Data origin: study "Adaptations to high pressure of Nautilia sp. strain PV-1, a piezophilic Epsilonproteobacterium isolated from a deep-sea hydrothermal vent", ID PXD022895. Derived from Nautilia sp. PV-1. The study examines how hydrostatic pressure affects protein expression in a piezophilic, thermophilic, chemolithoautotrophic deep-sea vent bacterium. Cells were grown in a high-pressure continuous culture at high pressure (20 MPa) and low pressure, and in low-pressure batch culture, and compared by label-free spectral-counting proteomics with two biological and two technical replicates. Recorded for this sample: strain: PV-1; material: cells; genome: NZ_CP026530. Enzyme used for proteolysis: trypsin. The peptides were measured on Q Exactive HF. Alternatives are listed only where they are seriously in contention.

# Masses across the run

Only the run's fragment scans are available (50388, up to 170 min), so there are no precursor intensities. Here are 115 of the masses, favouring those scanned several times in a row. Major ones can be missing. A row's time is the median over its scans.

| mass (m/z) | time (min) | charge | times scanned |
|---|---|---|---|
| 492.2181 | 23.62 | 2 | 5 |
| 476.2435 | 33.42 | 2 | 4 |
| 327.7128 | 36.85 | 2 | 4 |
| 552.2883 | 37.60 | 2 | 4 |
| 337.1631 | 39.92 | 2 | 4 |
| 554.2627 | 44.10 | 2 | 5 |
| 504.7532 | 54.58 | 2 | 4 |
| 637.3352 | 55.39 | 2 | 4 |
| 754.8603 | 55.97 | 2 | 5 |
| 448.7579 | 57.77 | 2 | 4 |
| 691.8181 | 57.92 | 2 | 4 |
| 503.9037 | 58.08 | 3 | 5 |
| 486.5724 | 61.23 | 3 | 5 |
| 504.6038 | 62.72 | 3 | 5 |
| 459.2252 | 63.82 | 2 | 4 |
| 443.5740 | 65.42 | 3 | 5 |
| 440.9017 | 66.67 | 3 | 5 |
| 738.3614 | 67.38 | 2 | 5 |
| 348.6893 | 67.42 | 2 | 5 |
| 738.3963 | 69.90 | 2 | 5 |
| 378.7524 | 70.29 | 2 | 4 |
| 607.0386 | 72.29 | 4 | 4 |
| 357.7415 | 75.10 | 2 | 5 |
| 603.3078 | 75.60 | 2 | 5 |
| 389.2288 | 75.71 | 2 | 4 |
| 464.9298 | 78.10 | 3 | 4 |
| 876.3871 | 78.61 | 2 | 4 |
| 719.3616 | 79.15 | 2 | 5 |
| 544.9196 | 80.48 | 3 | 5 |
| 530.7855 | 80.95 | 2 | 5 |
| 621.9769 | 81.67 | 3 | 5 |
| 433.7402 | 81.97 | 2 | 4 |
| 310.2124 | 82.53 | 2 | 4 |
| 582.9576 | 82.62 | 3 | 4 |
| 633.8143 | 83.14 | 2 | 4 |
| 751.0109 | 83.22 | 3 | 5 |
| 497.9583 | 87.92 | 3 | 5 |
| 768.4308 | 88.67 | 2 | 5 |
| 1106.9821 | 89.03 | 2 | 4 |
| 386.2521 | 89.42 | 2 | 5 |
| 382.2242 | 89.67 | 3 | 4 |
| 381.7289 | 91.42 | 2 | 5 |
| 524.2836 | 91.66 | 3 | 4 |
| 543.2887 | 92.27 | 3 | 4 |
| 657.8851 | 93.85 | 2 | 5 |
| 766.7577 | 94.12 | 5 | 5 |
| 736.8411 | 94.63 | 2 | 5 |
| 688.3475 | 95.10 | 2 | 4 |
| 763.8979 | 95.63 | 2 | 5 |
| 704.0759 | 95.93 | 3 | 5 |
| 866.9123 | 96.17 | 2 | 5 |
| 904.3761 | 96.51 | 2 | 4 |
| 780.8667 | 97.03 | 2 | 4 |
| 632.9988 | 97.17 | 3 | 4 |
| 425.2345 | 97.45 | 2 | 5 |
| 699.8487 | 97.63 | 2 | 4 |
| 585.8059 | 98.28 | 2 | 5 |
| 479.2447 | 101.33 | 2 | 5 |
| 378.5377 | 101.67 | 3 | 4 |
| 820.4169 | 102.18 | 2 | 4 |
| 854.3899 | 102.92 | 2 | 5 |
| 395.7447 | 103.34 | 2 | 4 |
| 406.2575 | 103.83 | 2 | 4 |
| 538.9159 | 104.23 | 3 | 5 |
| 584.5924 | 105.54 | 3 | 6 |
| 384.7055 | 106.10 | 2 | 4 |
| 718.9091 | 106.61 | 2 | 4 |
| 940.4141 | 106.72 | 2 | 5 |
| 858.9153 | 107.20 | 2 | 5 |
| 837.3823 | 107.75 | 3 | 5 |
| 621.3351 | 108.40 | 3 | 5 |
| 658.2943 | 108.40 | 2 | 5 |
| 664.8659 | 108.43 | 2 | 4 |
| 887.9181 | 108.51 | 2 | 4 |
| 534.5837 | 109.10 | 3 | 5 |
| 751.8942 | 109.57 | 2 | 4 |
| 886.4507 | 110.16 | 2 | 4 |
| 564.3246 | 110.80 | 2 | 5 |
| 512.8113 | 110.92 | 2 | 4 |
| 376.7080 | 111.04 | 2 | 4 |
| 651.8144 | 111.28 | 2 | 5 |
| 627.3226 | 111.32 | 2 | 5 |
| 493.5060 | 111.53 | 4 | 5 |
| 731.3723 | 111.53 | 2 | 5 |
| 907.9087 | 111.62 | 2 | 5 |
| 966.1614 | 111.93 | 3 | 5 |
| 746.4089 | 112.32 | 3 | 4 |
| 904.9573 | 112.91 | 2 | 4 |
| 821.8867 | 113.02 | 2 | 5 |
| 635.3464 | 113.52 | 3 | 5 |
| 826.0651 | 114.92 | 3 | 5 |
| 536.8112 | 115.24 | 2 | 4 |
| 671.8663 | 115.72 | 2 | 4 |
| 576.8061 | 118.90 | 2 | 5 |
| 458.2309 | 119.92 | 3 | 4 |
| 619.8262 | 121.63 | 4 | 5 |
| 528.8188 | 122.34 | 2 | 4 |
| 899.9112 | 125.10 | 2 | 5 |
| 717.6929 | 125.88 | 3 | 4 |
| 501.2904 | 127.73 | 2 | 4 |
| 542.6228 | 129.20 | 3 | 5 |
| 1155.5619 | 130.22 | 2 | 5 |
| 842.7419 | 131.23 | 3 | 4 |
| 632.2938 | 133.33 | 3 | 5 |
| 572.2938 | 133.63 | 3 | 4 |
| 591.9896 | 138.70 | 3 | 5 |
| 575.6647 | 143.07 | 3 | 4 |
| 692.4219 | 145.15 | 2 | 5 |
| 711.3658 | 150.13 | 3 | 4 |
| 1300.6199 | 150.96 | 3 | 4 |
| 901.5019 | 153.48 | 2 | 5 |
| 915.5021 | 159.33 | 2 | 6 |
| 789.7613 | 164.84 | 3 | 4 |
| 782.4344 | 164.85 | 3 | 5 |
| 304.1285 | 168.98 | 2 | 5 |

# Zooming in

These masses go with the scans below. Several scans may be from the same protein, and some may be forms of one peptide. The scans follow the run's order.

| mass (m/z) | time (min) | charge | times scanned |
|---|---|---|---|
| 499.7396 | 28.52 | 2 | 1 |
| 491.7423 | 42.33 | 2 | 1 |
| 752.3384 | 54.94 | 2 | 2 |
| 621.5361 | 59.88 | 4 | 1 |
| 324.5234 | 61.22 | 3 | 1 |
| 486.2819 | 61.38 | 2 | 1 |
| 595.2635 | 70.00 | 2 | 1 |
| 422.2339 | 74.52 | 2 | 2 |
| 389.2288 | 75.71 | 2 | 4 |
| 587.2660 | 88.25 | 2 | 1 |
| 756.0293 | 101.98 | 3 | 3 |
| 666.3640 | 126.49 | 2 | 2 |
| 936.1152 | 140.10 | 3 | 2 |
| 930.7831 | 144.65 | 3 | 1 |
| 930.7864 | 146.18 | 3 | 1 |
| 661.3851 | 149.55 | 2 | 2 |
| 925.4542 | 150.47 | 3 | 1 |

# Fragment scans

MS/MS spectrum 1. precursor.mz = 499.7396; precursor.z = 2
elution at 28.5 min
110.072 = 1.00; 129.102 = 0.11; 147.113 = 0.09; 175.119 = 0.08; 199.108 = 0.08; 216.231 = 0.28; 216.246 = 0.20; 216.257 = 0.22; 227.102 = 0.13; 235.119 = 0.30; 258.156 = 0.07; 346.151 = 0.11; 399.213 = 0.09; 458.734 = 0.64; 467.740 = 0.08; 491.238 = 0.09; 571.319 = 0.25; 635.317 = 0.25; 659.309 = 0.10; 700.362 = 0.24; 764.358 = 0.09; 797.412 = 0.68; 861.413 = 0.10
Identified fragments:
110.072  imm(H)
797.412  y7-CH4SO
235.119  b2
635.317  y5
571.319  y5-CH4SO
700.362  y6-CH4SO
346.151  b3-H2O
861.413  y7
659.309  b6-H2O
764.358  y6
467.740  prec-CH4SO^2
175.119  y1
258.156  y2-CH4SO
Suggested sequence: HPEIAEM(+15.99)R
Conf.: 0.99
Source protein: Succinate--CoA ligase [ADP-forming] subunit beta (sucC, B9L5I6, Nautilia profundicola)

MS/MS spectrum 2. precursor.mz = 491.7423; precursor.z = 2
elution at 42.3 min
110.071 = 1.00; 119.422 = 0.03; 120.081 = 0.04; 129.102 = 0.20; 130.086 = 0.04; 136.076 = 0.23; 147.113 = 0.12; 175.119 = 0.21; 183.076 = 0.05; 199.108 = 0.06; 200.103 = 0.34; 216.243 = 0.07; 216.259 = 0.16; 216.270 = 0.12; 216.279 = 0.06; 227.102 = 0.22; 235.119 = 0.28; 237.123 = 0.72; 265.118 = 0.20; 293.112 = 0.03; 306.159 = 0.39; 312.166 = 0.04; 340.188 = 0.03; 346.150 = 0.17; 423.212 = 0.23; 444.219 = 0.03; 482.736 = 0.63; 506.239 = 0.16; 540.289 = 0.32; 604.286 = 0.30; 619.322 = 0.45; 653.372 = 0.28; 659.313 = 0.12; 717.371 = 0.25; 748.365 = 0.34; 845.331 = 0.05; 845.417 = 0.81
Compared with scan 1, the neutral mass is about 15.99 Da lighter. The peaks in common include scan 1's b2 and y1. Moved by the same mass: scan 1's y5 to 619.322, y6 to 748.365, y7 to 845.417.
Identified fragments:
110.071  imm(H)
845.417  y7
482.736  prec-H2O^2
619.322  y5
306.159  y2
748.365  y6
235.119  b2
423.212  y7^2
227.102  internal PE
175.119  y1
346.150  b3-H2O
506.239  y4
659.313  b6-H2O
199.108  internal PE-CO
340.188  internal PEI
Suggested sequence: HPEIAEMR
Conf.: 0.99
Source protein: Succinate--CoA ligase [ADP-forming] subunit beta (sucC, B9L5I6, Nautilia profundicola)

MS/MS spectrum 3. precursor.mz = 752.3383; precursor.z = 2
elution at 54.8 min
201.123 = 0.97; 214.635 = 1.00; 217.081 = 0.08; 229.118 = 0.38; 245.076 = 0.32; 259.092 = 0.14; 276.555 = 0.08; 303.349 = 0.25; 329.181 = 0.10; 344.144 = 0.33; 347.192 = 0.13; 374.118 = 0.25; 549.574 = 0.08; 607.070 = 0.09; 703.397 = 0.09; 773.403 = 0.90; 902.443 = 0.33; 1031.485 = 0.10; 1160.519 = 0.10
Identified fragments:
201.123  a2
773.403  y7
229.118  b2
344.144  b3
902.443  y8
245.076  internal DE
374.118  internal DEE
259.092  internal EE
347.192  y3
1160.519  y10
1031.485  y9
329.181  y3-H2O
217.081  internal DE-CO
Suggested sequence: DLDEEEPTEVEAK
Conf.: 0.99
Source protein: Succinate--CoA ligase [ADP-forming] subunit beta (sucC, B9L5I6, Nautilia profundicola)

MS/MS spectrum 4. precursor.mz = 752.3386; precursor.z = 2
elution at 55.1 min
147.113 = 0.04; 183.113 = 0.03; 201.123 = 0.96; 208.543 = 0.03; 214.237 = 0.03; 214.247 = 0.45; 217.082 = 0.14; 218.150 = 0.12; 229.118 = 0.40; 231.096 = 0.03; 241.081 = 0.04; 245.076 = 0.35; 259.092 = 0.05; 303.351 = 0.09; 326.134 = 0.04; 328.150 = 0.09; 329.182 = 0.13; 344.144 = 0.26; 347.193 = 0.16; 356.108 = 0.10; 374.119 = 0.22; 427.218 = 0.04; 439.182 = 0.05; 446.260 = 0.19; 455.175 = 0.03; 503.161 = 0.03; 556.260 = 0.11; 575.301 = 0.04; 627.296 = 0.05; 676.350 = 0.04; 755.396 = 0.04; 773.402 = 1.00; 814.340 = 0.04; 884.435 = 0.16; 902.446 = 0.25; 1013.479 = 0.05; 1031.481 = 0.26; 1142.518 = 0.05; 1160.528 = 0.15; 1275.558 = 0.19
Same precursor as scan 3 and at about the same time. Recurring here: scan 3's b2, b3, y3, y7, y8, y9 and y10.
Identified fragments:
773.402  y7
201.123  a2
229.118  b2
245.076  internal DE
1031.481  y9
344.144  b3
902.446  y8
374.119  internal DEE
1275.558  y11
446.260  y4
347.193  y3
884.435  y8-H2O
1160.528  y10
217.082  internal DE-CO
329.182  y3-H2O
218.150  y2
556.260  internal PTEVE
356.108  internal DEE-H2O
328.150  internal EPT
259.092  internal EE
1013.479  y9-H2O
1142.518  y10-H2O
627.296  internal PTEVEA
427.218  internal PTEV
575.301  y5
676.350  y6
147.113  y1
755.396  y7-H2O
326.134  b3-H2O
241.081  internal EE-H2O
231.096  internal TE
503.161  internal DEEE
455.175  b4-H2O
Suggested sequence: DLDEEEPTEVEAK
Conf.: 0.99
Source protein: Succinate--CoA ligase [ADP-forming] subunit beta (sucC, B9L5I6, Nautilia profundicola)

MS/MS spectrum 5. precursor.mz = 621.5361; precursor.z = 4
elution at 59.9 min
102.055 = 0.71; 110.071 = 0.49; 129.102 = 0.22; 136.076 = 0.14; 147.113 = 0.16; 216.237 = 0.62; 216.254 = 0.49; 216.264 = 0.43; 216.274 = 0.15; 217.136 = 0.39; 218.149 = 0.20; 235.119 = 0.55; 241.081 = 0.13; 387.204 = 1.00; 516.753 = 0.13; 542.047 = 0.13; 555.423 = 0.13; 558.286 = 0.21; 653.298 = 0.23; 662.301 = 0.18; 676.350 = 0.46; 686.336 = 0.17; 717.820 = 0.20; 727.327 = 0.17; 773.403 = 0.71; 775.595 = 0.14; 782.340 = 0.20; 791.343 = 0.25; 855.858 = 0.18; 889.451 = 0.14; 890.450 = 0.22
Compared with scan 4, this peptide measures about 979.45 Da heavier. The peaks in common include scan 4's y1, y2, y6 and y7.
Identified fragments:
387.204  y7^2
773.403  y7
102.055  imm(E)
235.119  b2
110.071  imm(H)
676.350  y6
791.343  b13^2
653.298  b11-H2O^2
129.102  y1-H2O
782.340  b13-H2O^2
717.820  b12-H2O^2
218.149  y2
662.301  b11^2
855.858  b14^2
147.113  y1
Suggested sequence: HPEIAEM(+15.99)RDLDEEEPTEVEAK
Conf.: 0.90
Source protein: Succinate--CoA ligase [ADP-forming] subunit beta (sucC, B9L5I6, Nautilia profundicola)

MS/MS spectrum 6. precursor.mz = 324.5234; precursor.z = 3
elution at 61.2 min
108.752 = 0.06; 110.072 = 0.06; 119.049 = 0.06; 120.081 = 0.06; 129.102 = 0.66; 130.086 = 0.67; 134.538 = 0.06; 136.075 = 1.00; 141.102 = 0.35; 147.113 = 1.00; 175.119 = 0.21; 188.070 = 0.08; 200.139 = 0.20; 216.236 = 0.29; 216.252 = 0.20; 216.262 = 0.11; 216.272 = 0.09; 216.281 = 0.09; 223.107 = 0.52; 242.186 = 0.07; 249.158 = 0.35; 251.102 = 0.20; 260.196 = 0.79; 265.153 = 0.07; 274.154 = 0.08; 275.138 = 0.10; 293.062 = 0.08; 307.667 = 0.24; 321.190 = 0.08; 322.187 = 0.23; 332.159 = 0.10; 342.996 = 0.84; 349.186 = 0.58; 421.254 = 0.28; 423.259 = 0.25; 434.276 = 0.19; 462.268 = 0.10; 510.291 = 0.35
Identified fragments:
136.075  imm(Y)
147.113  y1
260.196  y2
130.086  y1-NH3
129.102  y1-H2O
349.186  b3
223.107  internal SY-CO
510.291  y4
423.259  y3
251.102  internal SY
434.276  a4
332.159  b3-NH3
462.268  b4
275.138  b2-NH3
274.154  b2-H2O
321.190  a3
242.186  y2-H2O
Suggested sequence: KYGLSYIK
Conf.: 0.99
Source protein: Succinate--CoA ligase [ADP-forming] subunit beta (sucC, B9L5I6, Nautilia profundicola)

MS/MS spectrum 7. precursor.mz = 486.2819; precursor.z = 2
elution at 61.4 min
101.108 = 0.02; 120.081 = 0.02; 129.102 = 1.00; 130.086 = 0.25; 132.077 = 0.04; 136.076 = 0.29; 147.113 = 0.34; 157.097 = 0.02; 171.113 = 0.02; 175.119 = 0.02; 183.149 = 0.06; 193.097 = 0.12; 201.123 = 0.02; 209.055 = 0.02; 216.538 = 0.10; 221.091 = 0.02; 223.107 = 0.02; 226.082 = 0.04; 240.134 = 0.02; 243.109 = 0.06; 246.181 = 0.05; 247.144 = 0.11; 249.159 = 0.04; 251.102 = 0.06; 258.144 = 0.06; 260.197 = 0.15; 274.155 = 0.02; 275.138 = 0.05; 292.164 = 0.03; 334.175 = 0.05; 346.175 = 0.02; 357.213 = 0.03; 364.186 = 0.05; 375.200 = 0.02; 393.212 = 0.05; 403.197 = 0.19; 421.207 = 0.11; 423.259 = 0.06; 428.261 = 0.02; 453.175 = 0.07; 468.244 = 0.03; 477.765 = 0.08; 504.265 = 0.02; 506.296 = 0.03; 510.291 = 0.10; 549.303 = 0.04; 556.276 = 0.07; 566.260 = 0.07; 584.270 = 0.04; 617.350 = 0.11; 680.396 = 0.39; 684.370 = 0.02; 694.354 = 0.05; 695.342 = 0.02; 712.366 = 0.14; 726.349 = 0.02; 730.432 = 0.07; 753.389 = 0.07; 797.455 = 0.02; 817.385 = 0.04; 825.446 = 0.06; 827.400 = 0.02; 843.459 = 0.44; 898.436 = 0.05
The same neutral mass as scan 6, in a different charge state and at about the same time. Recurring here: that scan's y1, y2, y3 and y4.
Identified fragments:
129.102  y1-H2O
843.459  y7
680.396  y6
147.113  y1
136.076  imm(Y)
130.086  y1-NH3
260.197  y2
712.366  b6
193.097  internal YG-CO
421.207  internal YGLS
510.291  y4
477.765  prec-NH3^2
258.144  internal GLS
423.259  y3
825.446  b7
251.102  internal SY
694.354  b6-H2O
364.186  internal LSY
275.138  b2-NH3
334.175  internal YGL
549.303  b5
292.164  b2
797.455  a7
684.370  a6
223.107  internal SY-CO
346.175  internal LSY-H2O
201.123  internal LS
274.155  b2-H2O
240.134  internal GLS-H2O
171.113  internal GL
695.342  b6-NH3
101.108  a1
221.091  internal YG
Suggested sequence: KYGLSYIK
Conf.: 0.99
Source protein: Succinate--CoA ligase [ADP-forming] subunit beta (sucC, B9L5I6, Nautilia profundicola)

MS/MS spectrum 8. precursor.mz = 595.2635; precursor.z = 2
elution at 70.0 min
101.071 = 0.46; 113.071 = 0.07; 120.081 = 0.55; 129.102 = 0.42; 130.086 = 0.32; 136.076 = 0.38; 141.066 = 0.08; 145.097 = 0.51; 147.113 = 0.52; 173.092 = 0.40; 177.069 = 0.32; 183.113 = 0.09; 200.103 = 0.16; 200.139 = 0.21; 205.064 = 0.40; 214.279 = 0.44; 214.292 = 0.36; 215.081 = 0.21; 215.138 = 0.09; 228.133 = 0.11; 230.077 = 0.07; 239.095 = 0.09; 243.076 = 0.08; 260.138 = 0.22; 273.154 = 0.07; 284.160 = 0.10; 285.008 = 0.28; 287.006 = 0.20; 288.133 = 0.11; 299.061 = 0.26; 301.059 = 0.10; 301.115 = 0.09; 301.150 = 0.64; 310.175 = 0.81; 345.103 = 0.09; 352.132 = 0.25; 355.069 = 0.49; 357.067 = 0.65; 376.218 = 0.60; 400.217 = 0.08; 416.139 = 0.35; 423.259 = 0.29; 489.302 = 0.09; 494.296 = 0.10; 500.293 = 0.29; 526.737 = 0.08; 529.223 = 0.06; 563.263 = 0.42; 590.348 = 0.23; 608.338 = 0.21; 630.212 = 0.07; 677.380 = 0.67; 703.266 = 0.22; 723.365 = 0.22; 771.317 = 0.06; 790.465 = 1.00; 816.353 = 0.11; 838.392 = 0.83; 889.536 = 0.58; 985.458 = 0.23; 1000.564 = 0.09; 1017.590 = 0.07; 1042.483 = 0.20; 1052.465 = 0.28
Identified fragments:
838.392  y7
310.175  y2
120.081  imm(F)
147.113  y1
129.102  y1-H2O
563.263  prec-CH4SO^2
205.064  b2
136.076  imm(Y)
416.139  internal DDNA
130.086  y1-NH3
177.069  a2
423.259  y3
352.132  b3
985.458  y8
703.266  b7-CH4SO
723.365  y6
608.338  y5
1042.483  y9
816.353  b8-CH4SO
288.133  b3-CH4SO
494.296  y4
345.103  internal DDN
301.115  internal DNA
141.066  b2-CH4SO
Suggested sequence: M(+15.99)GFDDNALYK
Conf.: 0.99
Source protein: Succinate--CoA ligase [ADP-forming] subunit beta (sucC, B9L5I6, Nautilia profundicola)
Likely also present: TAQVLSTITQK, charge 2, m/z 595.34; its peaks: b2 173.092, b3 301.150, y3 376.218, b4 400.217, y4 489.302, y5 590.348, y6 677.380, y7 790.465, y8 889.536, y9 1017.590

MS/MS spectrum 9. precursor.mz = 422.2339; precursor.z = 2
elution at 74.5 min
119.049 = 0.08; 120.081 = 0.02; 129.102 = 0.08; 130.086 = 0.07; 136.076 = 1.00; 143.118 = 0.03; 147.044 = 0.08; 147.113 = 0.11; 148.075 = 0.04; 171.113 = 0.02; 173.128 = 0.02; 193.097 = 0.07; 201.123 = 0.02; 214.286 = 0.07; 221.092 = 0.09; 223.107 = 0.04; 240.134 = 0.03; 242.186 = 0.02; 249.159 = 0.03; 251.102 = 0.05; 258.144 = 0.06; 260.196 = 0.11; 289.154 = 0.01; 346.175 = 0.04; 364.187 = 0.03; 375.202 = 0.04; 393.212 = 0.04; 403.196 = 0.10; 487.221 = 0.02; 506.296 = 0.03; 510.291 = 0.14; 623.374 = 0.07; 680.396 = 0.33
Against scan 6, this peptide measures about 128.10 Da lighter. Recurring here: that scan's y1, y2 and y4. Moved by the same mass: that scan's b3 to 221.092 (b2 here).
Identified fragments:
136.076  imm(Y)
680.396  y6
510.291  y4
147.113  y1
260.196  y2
403.196  b4-H2O
221.092  b2
129.102  y1-H2O
130.086  y1-NH3
623.374  y5
193.097  a2
258.144  internal GLS
251.102  internal SY
346.175  internal LSY-H2O
223.107  internal SY-CO
364.187  internal LSY
240.134  internal GLS-H2O
143.118  internal GL-CO
171.113  internal GL
173.128  internal LS-CO
242.186  y2-H2O
201.123  internal LS
Suggested sequence: YGLSYIK
Conf.: 0.90
Source protein: Succinate--CoA ligase [ADP-forming] subunit beta (sucC, B9L5I6, Nautilia profundicola)

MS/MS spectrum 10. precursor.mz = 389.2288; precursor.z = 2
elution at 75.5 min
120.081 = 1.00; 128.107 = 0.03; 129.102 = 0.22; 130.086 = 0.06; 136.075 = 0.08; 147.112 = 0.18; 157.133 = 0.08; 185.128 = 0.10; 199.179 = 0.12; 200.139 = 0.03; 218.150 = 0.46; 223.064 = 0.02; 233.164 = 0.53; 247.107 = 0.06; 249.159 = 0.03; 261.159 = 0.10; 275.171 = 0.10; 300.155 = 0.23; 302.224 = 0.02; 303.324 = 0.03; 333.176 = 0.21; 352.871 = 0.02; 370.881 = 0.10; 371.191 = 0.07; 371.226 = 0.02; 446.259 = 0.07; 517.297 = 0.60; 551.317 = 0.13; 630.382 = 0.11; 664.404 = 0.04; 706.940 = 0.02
Identified fragments:
120.081  imm(F)
517.297  y5
233.164  a2
218.150  y2
300.155  internal ALD
129.102  y1-H2O
333.176  y3
147.112  y1
630.382  y6
185.128  internal LA
261.159  b2
157.133  internal LA-CO
446.259  y4
371.191  internal ALDA
130.086  y1-NH3
200.139  y2-H2O
Suggested sequence: FLALDAK
Conf.: 0.99
Source protein: Succinate--CoA ligase [ADP-forming] subunit beta (sucC, B9L5I6, Nautilia profundicola)

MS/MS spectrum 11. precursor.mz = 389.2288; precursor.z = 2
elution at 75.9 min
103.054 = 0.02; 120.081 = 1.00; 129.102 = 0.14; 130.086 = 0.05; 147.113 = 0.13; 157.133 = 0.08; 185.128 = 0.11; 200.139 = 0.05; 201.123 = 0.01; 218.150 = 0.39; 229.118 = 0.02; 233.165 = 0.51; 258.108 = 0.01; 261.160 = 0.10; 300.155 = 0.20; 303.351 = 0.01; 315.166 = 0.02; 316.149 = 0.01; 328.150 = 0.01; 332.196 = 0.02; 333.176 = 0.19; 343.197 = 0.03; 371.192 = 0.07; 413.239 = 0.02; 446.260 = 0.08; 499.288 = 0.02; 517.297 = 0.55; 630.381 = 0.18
The same precursor as scan 10 and at about the same time. Recurring here: that scan's b2, y1, y2, y3, y4, y5 and y6.
Identified fragments:
120.081  imm(F)
517.297  y5
233.165  a2
218.150  y2
300.155  internal ALD
333.176  y3
630.381  y6
129.102  y1-H2O
147.113  y1
185.128  internal LA
261.160  b2
446.260  y4
157.133  internal LA-CO
371.192  internal ALDA
200.139  y2-H2O
130.086  y1-NH3
413.239  internal LALD
315.166  y3-H2O
229.118  internal LD
499.288  y5-H2O
332.196  b3
316.149  y3-NH3
201.123  y2-NH3
Suggested sequence: FLALDAK
Conf.: 0.99
Source protein: Succinate--CoA ligase [ADP-forming] subunit beta (sucC, B9L5I6, Nautilia profundicola)

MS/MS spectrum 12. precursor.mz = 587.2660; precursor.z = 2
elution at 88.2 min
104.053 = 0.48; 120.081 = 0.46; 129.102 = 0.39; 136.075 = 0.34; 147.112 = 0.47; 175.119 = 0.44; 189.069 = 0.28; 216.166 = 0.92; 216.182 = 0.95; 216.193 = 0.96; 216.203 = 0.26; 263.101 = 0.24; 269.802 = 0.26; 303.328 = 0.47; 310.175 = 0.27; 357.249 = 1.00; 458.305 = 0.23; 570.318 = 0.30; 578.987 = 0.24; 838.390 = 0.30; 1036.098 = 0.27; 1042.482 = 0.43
Relative to scan 8, this peptide measures about 16.00 Da lighter. Shared peaks include scan 8's y1, y2, y7 and y9. Moved by the same mass: scan 8's b2 to 189.069.
Identified fragments:
104.053  imm(M)
147.112  y1
120.081  imm(F)
1042.482  y9
129.102  y1-H2O
136.075  imm(Y)
838.390  y7
189.069  b2
310.175  y2
Suggested sequence: MGFDDNALYK
Conf.: 0.99
Source protein: Succinate--CoA ligase [ADP-forming] subunit beta (sucC, B9L5I6, Nautilia profundicola)

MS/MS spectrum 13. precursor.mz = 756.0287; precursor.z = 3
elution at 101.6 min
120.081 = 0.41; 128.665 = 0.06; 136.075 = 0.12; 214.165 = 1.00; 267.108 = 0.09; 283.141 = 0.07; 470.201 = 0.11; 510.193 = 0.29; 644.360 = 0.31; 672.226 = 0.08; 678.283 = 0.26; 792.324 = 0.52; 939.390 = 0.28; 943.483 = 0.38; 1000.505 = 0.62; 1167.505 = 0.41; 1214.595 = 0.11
Identified fragments: nothing assigned
Suggested sequence: unassigned

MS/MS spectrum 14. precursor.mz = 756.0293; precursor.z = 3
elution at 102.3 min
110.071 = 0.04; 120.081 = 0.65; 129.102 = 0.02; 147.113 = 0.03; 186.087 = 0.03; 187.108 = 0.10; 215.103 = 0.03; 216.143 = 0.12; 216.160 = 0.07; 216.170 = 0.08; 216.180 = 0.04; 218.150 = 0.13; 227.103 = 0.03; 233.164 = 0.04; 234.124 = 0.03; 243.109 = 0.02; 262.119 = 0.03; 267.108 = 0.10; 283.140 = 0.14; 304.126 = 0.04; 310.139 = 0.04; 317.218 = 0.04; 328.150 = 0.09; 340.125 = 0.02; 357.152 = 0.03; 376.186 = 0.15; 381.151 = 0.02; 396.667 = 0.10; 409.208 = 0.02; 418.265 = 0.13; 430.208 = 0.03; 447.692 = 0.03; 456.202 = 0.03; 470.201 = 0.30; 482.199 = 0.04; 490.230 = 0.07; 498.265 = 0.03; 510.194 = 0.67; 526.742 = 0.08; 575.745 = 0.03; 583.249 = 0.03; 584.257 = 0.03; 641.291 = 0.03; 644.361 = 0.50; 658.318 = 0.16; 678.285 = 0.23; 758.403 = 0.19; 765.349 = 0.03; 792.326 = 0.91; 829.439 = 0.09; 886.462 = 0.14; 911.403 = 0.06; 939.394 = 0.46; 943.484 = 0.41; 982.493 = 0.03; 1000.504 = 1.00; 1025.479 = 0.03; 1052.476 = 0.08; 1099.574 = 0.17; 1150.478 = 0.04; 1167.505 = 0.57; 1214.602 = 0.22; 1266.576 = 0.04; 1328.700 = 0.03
Identified fragments: nothing assigned
Suggested sequence: no confident match

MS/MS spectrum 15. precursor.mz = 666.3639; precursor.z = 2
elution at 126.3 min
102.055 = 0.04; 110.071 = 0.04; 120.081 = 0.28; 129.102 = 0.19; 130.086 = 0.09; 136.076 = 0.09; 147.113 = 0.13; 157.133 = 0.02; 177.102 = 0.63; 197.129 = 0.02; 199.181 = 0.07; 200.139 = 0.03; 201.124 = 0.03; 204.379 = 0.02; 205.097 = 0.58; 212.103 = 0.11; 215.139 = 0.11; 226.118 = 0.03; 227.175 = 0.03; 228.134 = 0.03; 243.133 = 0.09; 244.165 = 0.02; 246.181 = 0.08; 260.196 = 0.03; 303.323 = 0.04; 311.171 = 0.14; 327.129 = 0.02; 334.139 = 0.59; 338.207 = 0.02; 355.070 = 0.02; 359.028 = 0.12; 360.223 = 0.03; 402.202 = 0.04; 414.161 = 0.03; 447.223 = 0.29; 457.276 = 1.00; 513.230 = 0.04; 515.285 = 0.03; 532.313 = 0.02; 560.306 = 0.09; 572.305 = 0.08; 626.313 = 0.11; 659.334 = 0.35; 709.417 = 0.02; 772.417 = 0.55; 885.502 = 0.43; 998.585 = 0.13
Identified fragments:
457.276  y4
177.102  a2
334.139  b3
205.097  b2
772.417  y7
885.502  y8
659.334  y6
447.223  b4
120.081  imm(F)
129.102  y1-H2O
311.171  internal PNV
998.585  y9
147.113  y1
212.103  internal PN
215.139  internal EI-CO
130.086  y1-NH3
243.133  internal EI
560.306  b5
246.181  y2
572.305  y5
199.181  internal II-CO
102.055  imm(E)
227.175  internal II
201.124  internal LS
414.161  internal SDPN
360.223  y3
327.129  internal DPN
532.313  a5
Suggested sequence: GFEIILSDPNVK
Conf.: 0.99
Source protein: Succinate--CoA ligase [ADP-forming] subunit beta (sucC, B9L5I6, Nautilia profundicola)

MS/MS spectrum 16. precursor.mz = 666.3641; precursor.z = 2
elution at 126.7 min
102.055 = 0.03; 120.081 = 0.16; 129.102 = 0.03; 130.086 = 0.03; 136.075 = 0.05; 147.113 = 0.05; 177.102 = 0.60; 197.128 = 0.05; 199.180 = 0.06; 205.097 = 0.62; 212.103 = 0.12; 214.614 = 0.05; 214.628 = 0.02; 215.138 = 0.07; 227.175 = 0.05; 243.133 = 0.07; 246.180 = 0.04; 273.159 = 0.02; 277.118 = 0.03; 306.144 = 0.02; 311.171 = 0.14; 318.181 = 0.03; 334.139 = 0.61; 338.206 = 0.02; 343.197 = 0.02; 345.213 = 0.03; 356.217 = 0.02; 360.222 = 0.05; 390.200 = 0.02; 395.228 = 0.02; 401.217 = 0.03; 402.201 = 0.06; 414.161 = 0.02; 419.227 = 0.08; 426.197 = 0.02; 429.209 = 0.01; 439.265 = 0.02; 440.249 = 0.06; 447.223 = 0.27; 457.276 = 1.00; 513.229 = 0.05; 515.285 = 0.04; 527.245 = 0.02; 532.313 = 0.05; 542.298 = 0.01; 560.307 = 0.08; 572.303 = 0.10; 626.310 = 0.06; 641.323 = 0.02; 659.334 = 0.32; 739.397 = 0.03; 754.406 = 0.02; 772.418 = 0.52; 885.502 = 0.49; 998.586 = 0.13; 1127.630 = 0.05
Same precursor as scan 15 and at about the same time. The peaks in common include scan 15's y2, y3, y4, y5, y6, y7, y8 and y9.
Identified fragments:
457.276  y4
205.097  b2
334.139  b3
177.102  a2
772.418  y7
885.502  y8
659.334  y6
447.223  b4
120.081  imm(F)
311.171  internal PNV
998.586  y9
212.103  internal PN
572.303  y5
419.227  a4
560.307  b5
215.138  internal EI-CO
243.133  internal EI
440.249  y4-NH3
199.180  internal II-CO
227.175  internal II
1127.630  y10
532.313  a5
147.113  y1
360.222  y3
246.180  y2
277.118  internal FE
102.055  imm(E)
129.102  y1-H2O
130.086  y1-NH3
356.217  internal EII
343.197  y3-NH3
338.206  internal EII-H2O
414.161  internal SDPN
426.197  internal DPNV
754.406  y7-H2O
306.144  a3
390.200  internal FEI
439.265  y4-H2O
641.323  y6-H2O
429.209  b4-H2O
542.298  b5-H2O
Suggested sequence: GFEIILSDPNVK
Conf.: 0.99
Source protein: Succinate--CoA ligase [ADP-forming] subunit beta (sucC, B9L5I6, Nautilia profundicola)

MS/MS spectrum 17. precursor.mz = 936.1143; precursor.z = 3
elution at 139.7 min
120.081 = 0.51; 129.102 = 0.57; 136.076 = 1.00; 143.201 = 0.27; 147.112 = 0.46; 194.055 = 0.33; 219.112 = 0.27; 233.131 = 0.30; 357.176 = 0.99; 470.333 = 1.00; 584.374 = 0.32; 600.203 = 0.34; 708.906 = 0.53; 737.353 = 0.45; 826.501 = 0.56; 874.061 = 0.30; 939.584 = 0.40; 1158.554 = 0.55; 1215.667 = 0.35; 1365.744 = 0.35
Identified fragments:
136.076  imm(Y)
470.333  y4
357.176  internal EIN
129.102  y1-H2O
826.501  y7
120.081  imm(F)
147.112  y1
939.584  y8
1215.667  y10
584.374  y5
219.112  b2
Suggested sequence: FASALYNVYM(+15.99)DNDAEM(+15.99)IEINPLIK
Conf.: 0.90
Source protein: Succinate--CoA ligase [ADP-forming] subunit beta (sucC, B9L5I6, Nautilia profundicola)

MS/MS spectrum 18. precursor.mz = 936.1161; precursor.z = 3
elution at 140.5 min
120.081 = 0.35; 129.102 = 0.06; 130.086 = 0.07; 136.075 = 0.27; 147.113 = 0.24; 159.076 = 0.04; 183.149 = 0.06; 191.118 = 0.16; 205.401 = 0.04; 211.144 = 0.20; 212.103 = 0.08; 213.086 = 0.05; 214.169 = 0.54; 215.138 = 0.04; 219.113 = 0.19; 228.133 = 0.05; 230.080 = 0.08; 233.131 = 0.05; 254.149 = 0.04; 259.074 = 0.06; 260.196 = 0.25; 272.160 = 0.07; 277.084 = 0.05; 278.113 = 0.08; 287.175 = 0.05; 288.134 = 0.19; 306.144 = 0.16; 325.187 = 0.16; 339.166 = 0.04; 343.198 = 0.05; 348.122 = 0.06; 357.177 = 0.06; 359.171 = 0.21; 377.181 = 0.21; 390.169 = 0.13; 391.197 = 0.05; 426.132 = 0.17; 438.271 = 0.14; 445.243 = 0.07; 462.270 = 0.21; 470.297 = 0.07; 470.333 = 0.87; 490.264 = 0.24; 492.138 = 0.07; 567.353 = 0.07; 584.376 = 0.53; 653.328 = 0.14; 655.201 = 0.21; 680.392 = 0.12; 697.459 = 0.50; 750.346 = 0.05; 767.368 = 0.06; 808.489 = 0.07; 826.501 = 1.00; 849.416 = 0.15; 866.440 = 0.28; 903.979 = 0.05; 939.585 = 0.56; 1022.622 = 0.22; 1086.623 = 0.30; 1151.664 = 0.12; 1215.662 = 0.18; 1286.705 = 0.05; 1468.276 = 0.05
The same precursor as scan 17. Recurring here: that scan's b2, y1, y4, y5, y7, y8 and y10.
Identified fragments:
826.501  y7
470.333  y4
939.585  y8
584.376  y5
697.459  y6
120.081  imm(F)
1086.623  y9
866.440  b8
136.075  imm(Y)
260.196  y2
490.264  b5
147.113  y1
1022.622  y9-CH4SO
462.270  a5
377.181  b4
359.171  b4-H2O
211.144  internal PL
219.113  b2
288.134  b3-H2O
1215.662  y10
426.132  internal YM(+15.99)D
191.118  a2
325.187  internal INP
306.144  b3
849.416  b8-NH3
653.328  b6
438.271  internal INPL
390.169  internal EM(+15.99)I
1151.664  y10-CH4SO
212.103  internal NP
278.113  internal YN
492.138  internal M(+15.99)DND
272.160  internal SAL
130.086  y1-NH3
470.297  y8^2
808.489  y7-H2O
567.353  y5-NH3
348.122  internal AEM(+15.99)
259.074  internal EM(+15.99)-H2O
183.149  internal PL-CO
357.177  internal EIN
129.102  y1-H2O
767.368  b7
750.346  b7-NH3
391.197  internal LYN
228.133  internal IN
343.198  internal ASAL
277.084  internal EM(+15.99)
1286.705  y11
339.166  internal EIN-H2O
159.076  internal AS
254.149  internal SAL-H2O
Suggested sequence: FASALYNVYM(+15.99)DNDAEM(+15.99)IEINPLIK
Conf.: 0.99
Source protein: Succinate--CoA ligase [ADP-forming] subunit beta (sucC, B9L5I6, Nautilia profundicola)

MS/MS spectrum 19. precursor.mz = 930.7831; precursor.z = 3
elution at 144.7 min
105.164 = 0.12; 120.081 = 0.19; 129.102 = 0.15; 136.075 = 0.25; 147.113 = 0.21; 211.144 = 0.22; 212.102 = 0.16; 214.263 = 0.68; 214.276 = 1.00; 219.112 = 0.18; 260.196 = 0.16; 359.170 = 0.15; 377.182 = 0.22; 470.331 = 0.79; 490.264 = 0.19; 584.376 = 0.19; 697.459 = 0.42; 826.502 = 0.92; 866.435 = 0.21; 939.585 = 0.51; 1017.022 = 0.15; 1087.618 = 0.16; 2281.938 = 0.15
Against scan 17, this peptide measures about 15.99 Da lighter. The peaks in common include that scan's b2, y1, y4, y5, y7 and y8.
Identified fragments:
826.502  y7
470.331  y4
939.585  y8
697.459  y6
136.075  imm(Y)
377.182  b4
211.144  internal PL
147.113  y1
866.435  b8
120.081  imm(F)
584.376  y5
490.264  b5
219.112  b2
212.102  internal NP
260.196  y2
359.170  b4-H2O
129.102  y1-H2O
Suggested sequence: FASALYNVYM(+15.99)DNDAEMIEINPLIK
Conf.: 0.55
Alternatives: FASALYNVYMDNDAEM(+15.99)IEINPLIK (prob. 0.35)
Source protein: Succinate--CoA ligase [ADP-forming] subunit beta (sucC, B9L5I6, Nautilia profundicola)

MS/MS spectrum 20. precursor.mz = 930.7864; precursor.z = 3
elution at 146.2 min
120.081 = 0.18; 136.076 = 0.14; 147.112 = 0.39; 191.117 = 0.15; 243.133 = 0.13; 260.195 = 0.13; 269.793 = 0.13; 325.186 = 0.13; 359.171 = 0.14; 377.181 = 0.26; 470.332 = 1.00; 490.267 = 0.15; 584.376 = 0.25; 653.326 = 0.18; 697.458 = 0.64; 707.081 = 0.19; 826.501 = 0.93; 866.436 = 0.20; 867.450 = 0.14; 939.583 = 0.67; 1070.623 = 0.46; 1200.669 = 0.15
Against scan 17, this peptide measures about 15.98 Da lighter. Recurring here: scan 17's y1, y4, y5, y7 and y8.
Identified fragments:
470.332  y4
826.501  y7
939.583  y8
697.458  y6
1070.623  y9
147.112  y1
377.181  b4
584.376  y5
866.436  b8
653.326  b6
120.081  imm(F)
191.117  a2
490.267  b5
136.076  imm(Y)
359.171  b4-H2O
243.133  internal IE
260.195  y2
325.186  internal INP
Suggested sequence: FASALYNVYM(+15.99)DNDAEMIEINPLIK
Conf.: 0.95
Source protein: Succinate--CoA ligase [ADP-forming] subunit beta (sucC, B9L5I6, Nautilia profundicola)

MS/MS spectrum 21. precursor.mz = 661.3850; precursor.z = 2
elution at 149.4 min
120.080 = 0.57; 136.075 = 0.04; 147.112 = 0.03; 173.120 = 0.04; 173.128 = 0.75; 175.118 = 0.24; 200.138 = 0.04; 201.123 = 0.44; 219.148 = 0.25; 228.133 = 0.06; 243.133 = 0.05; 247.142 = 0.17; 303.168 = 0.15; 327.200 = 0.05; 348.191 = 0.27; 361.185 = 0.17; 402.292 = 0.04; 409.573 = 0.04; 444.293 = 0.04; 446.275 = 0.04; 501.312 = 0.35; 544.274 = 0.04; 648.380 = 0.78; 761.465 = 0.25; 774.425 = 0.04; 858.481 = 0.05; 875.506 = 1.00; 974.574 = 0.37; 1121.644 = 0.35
Identified fragments:
875.506  y8
648.380  y6
173.128  a2
120.080  imm(F)
201.123  b2
974.574  y9
1121.644  y10
501.312  y5
348.191  b3
761.465  y7
219.148  internal FV-CO
175.118  y1
247.142  internal FV
361.185  internal FVN
228.133  internal NI
327.200  internal VNI
858.481  y8-NH3
200.138  internal NI-CO
444.293  y4
544.274  b5-NH3
Suggested sequence: SIFVNIFGGIVR
Conf.: 0.99
Source protein: Succinate--CoA ligase [ADP-forming] subunit beta (sucC, B9L5I6, Nautilia profundicola)

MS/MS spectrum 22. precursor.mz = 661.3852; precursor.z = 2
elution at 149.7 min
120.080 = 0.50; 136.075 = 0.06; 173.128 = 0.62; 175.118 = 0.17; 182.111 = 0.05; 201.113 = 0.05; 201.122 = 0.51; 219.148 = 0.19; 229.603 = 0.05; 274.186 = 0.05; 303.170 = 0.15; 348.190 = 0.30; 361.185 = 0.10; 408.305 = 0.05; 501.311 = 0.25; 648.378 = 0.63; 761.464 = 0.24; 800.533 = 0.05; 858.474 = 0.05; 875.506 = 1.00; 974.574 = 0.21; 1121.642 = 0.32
Same precursor as scan 21 and at about the same time. The peaks in common include that scan's b3, y1, y5, y6, y7, y8, y9 and y10.
Identified fragments:
875.506  y8
648.378  y6
173.128  a2
201.122  b2
120.080  imm(F)
1121.642  y10
348.190  b3
501.311  y5
761.464  y7
974.574  y9
175.118  y1
361.185  internal FVN
274.186  y2
858.474  y8-NH3
Suggested sequence: SIFVNIFGGIVR
Conf.: 0.99
Source protein: Succinate--CoA ligase [ADP-forming] subunit beta (sucC, B9L5I6, Nautilia profundicola)

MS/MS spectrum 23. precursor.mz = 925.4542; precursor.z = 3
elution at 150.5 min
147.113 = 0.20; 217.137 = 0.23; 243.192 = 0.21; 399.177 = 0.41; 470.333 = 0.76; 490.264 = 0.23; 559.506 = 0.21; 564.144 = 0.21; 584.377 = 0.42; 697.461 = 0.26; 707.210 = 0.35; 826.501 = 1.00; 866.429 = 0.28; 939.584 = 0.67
Compared with scan 20, this peptide measures about 16.00 Da lighter. Recurring here: scan 20's b5, y1, y4, y5, y6, y7 and y8.
Identified fragments:
826.501  y7
470.333  y4
939.584  y8
584.377  y5
697.461  y6
490.264  b5
147.113  y1
Suggested sequence: FASALYNVYMDNDAEMIEINPLIK
Conf.: 0.90
Source protein: Succinate--CoA ligase [ADP-forming] subunit beta (sucC, B9L5I6, Nautilia profundicola)

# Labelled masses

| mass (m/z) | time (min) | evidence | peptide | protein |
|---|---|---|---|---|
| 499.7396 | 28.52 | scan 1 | HPEIAEM(+15.99)R | sucC |
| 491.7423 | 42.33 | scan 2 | HPEIAEMR | sucC |
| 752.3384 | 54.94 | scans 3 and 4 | DLDEEEPTEVEAK | sucC |
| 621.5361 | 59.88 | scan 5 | HPEIAEM(+15.99)RDLDEEEPTEVEAK | sucC |
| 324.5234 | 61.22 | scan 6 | KYGLSYIK | sucC |
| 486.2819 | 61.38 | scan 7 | KYGLSYIK | sucC |
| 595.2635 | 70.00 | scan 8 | M(+15.99)GFDDNALYK | sucC |
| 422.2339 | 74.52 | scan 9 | YGLSYIK | sucC |
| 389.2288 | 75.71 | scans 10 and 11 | FLALDAK | sucC |
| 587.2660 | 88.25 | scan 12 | MGFDDNALYK | sucC |
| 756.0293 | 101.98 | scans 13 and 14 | unknown | - |
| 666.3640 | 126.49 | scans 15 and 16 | GFEIILSDPNVK | sucC |
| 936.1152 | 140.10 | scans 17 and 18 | FASALYNVYM(+15.99)DNDAEM(+15.99)IEINPLIK | sucC |
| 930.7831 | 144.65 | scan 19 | FASALYNVYM(+15.99)DNDAEMIEINPLIK (site uncertain) | sucC |
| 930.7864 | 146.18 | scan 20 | FASALYNVYM(+15.99)DNDAEMIEINPLIK | sucC |
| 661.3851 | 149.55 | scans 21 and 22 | SIFVNIFGGIVR | sucC |
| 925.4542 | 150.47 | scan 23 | FASALYNVYMDNDAEMIEINPLIK | sucC |

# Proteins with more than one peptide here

- Scans 1, 2, 3, 4, 5, 6, 7, 8, 9, 10, 11, 12, 15, 16, 17, 18, 19, 20, 21, 22 and 23: 10 peptides of Succinate--CoA ligase [ADP-forming] subunit beta (sucC, B9L5I6, Nautilia profundicola). These scans cover residues 180-203, 209-254 and 301-324 of its 390 residues.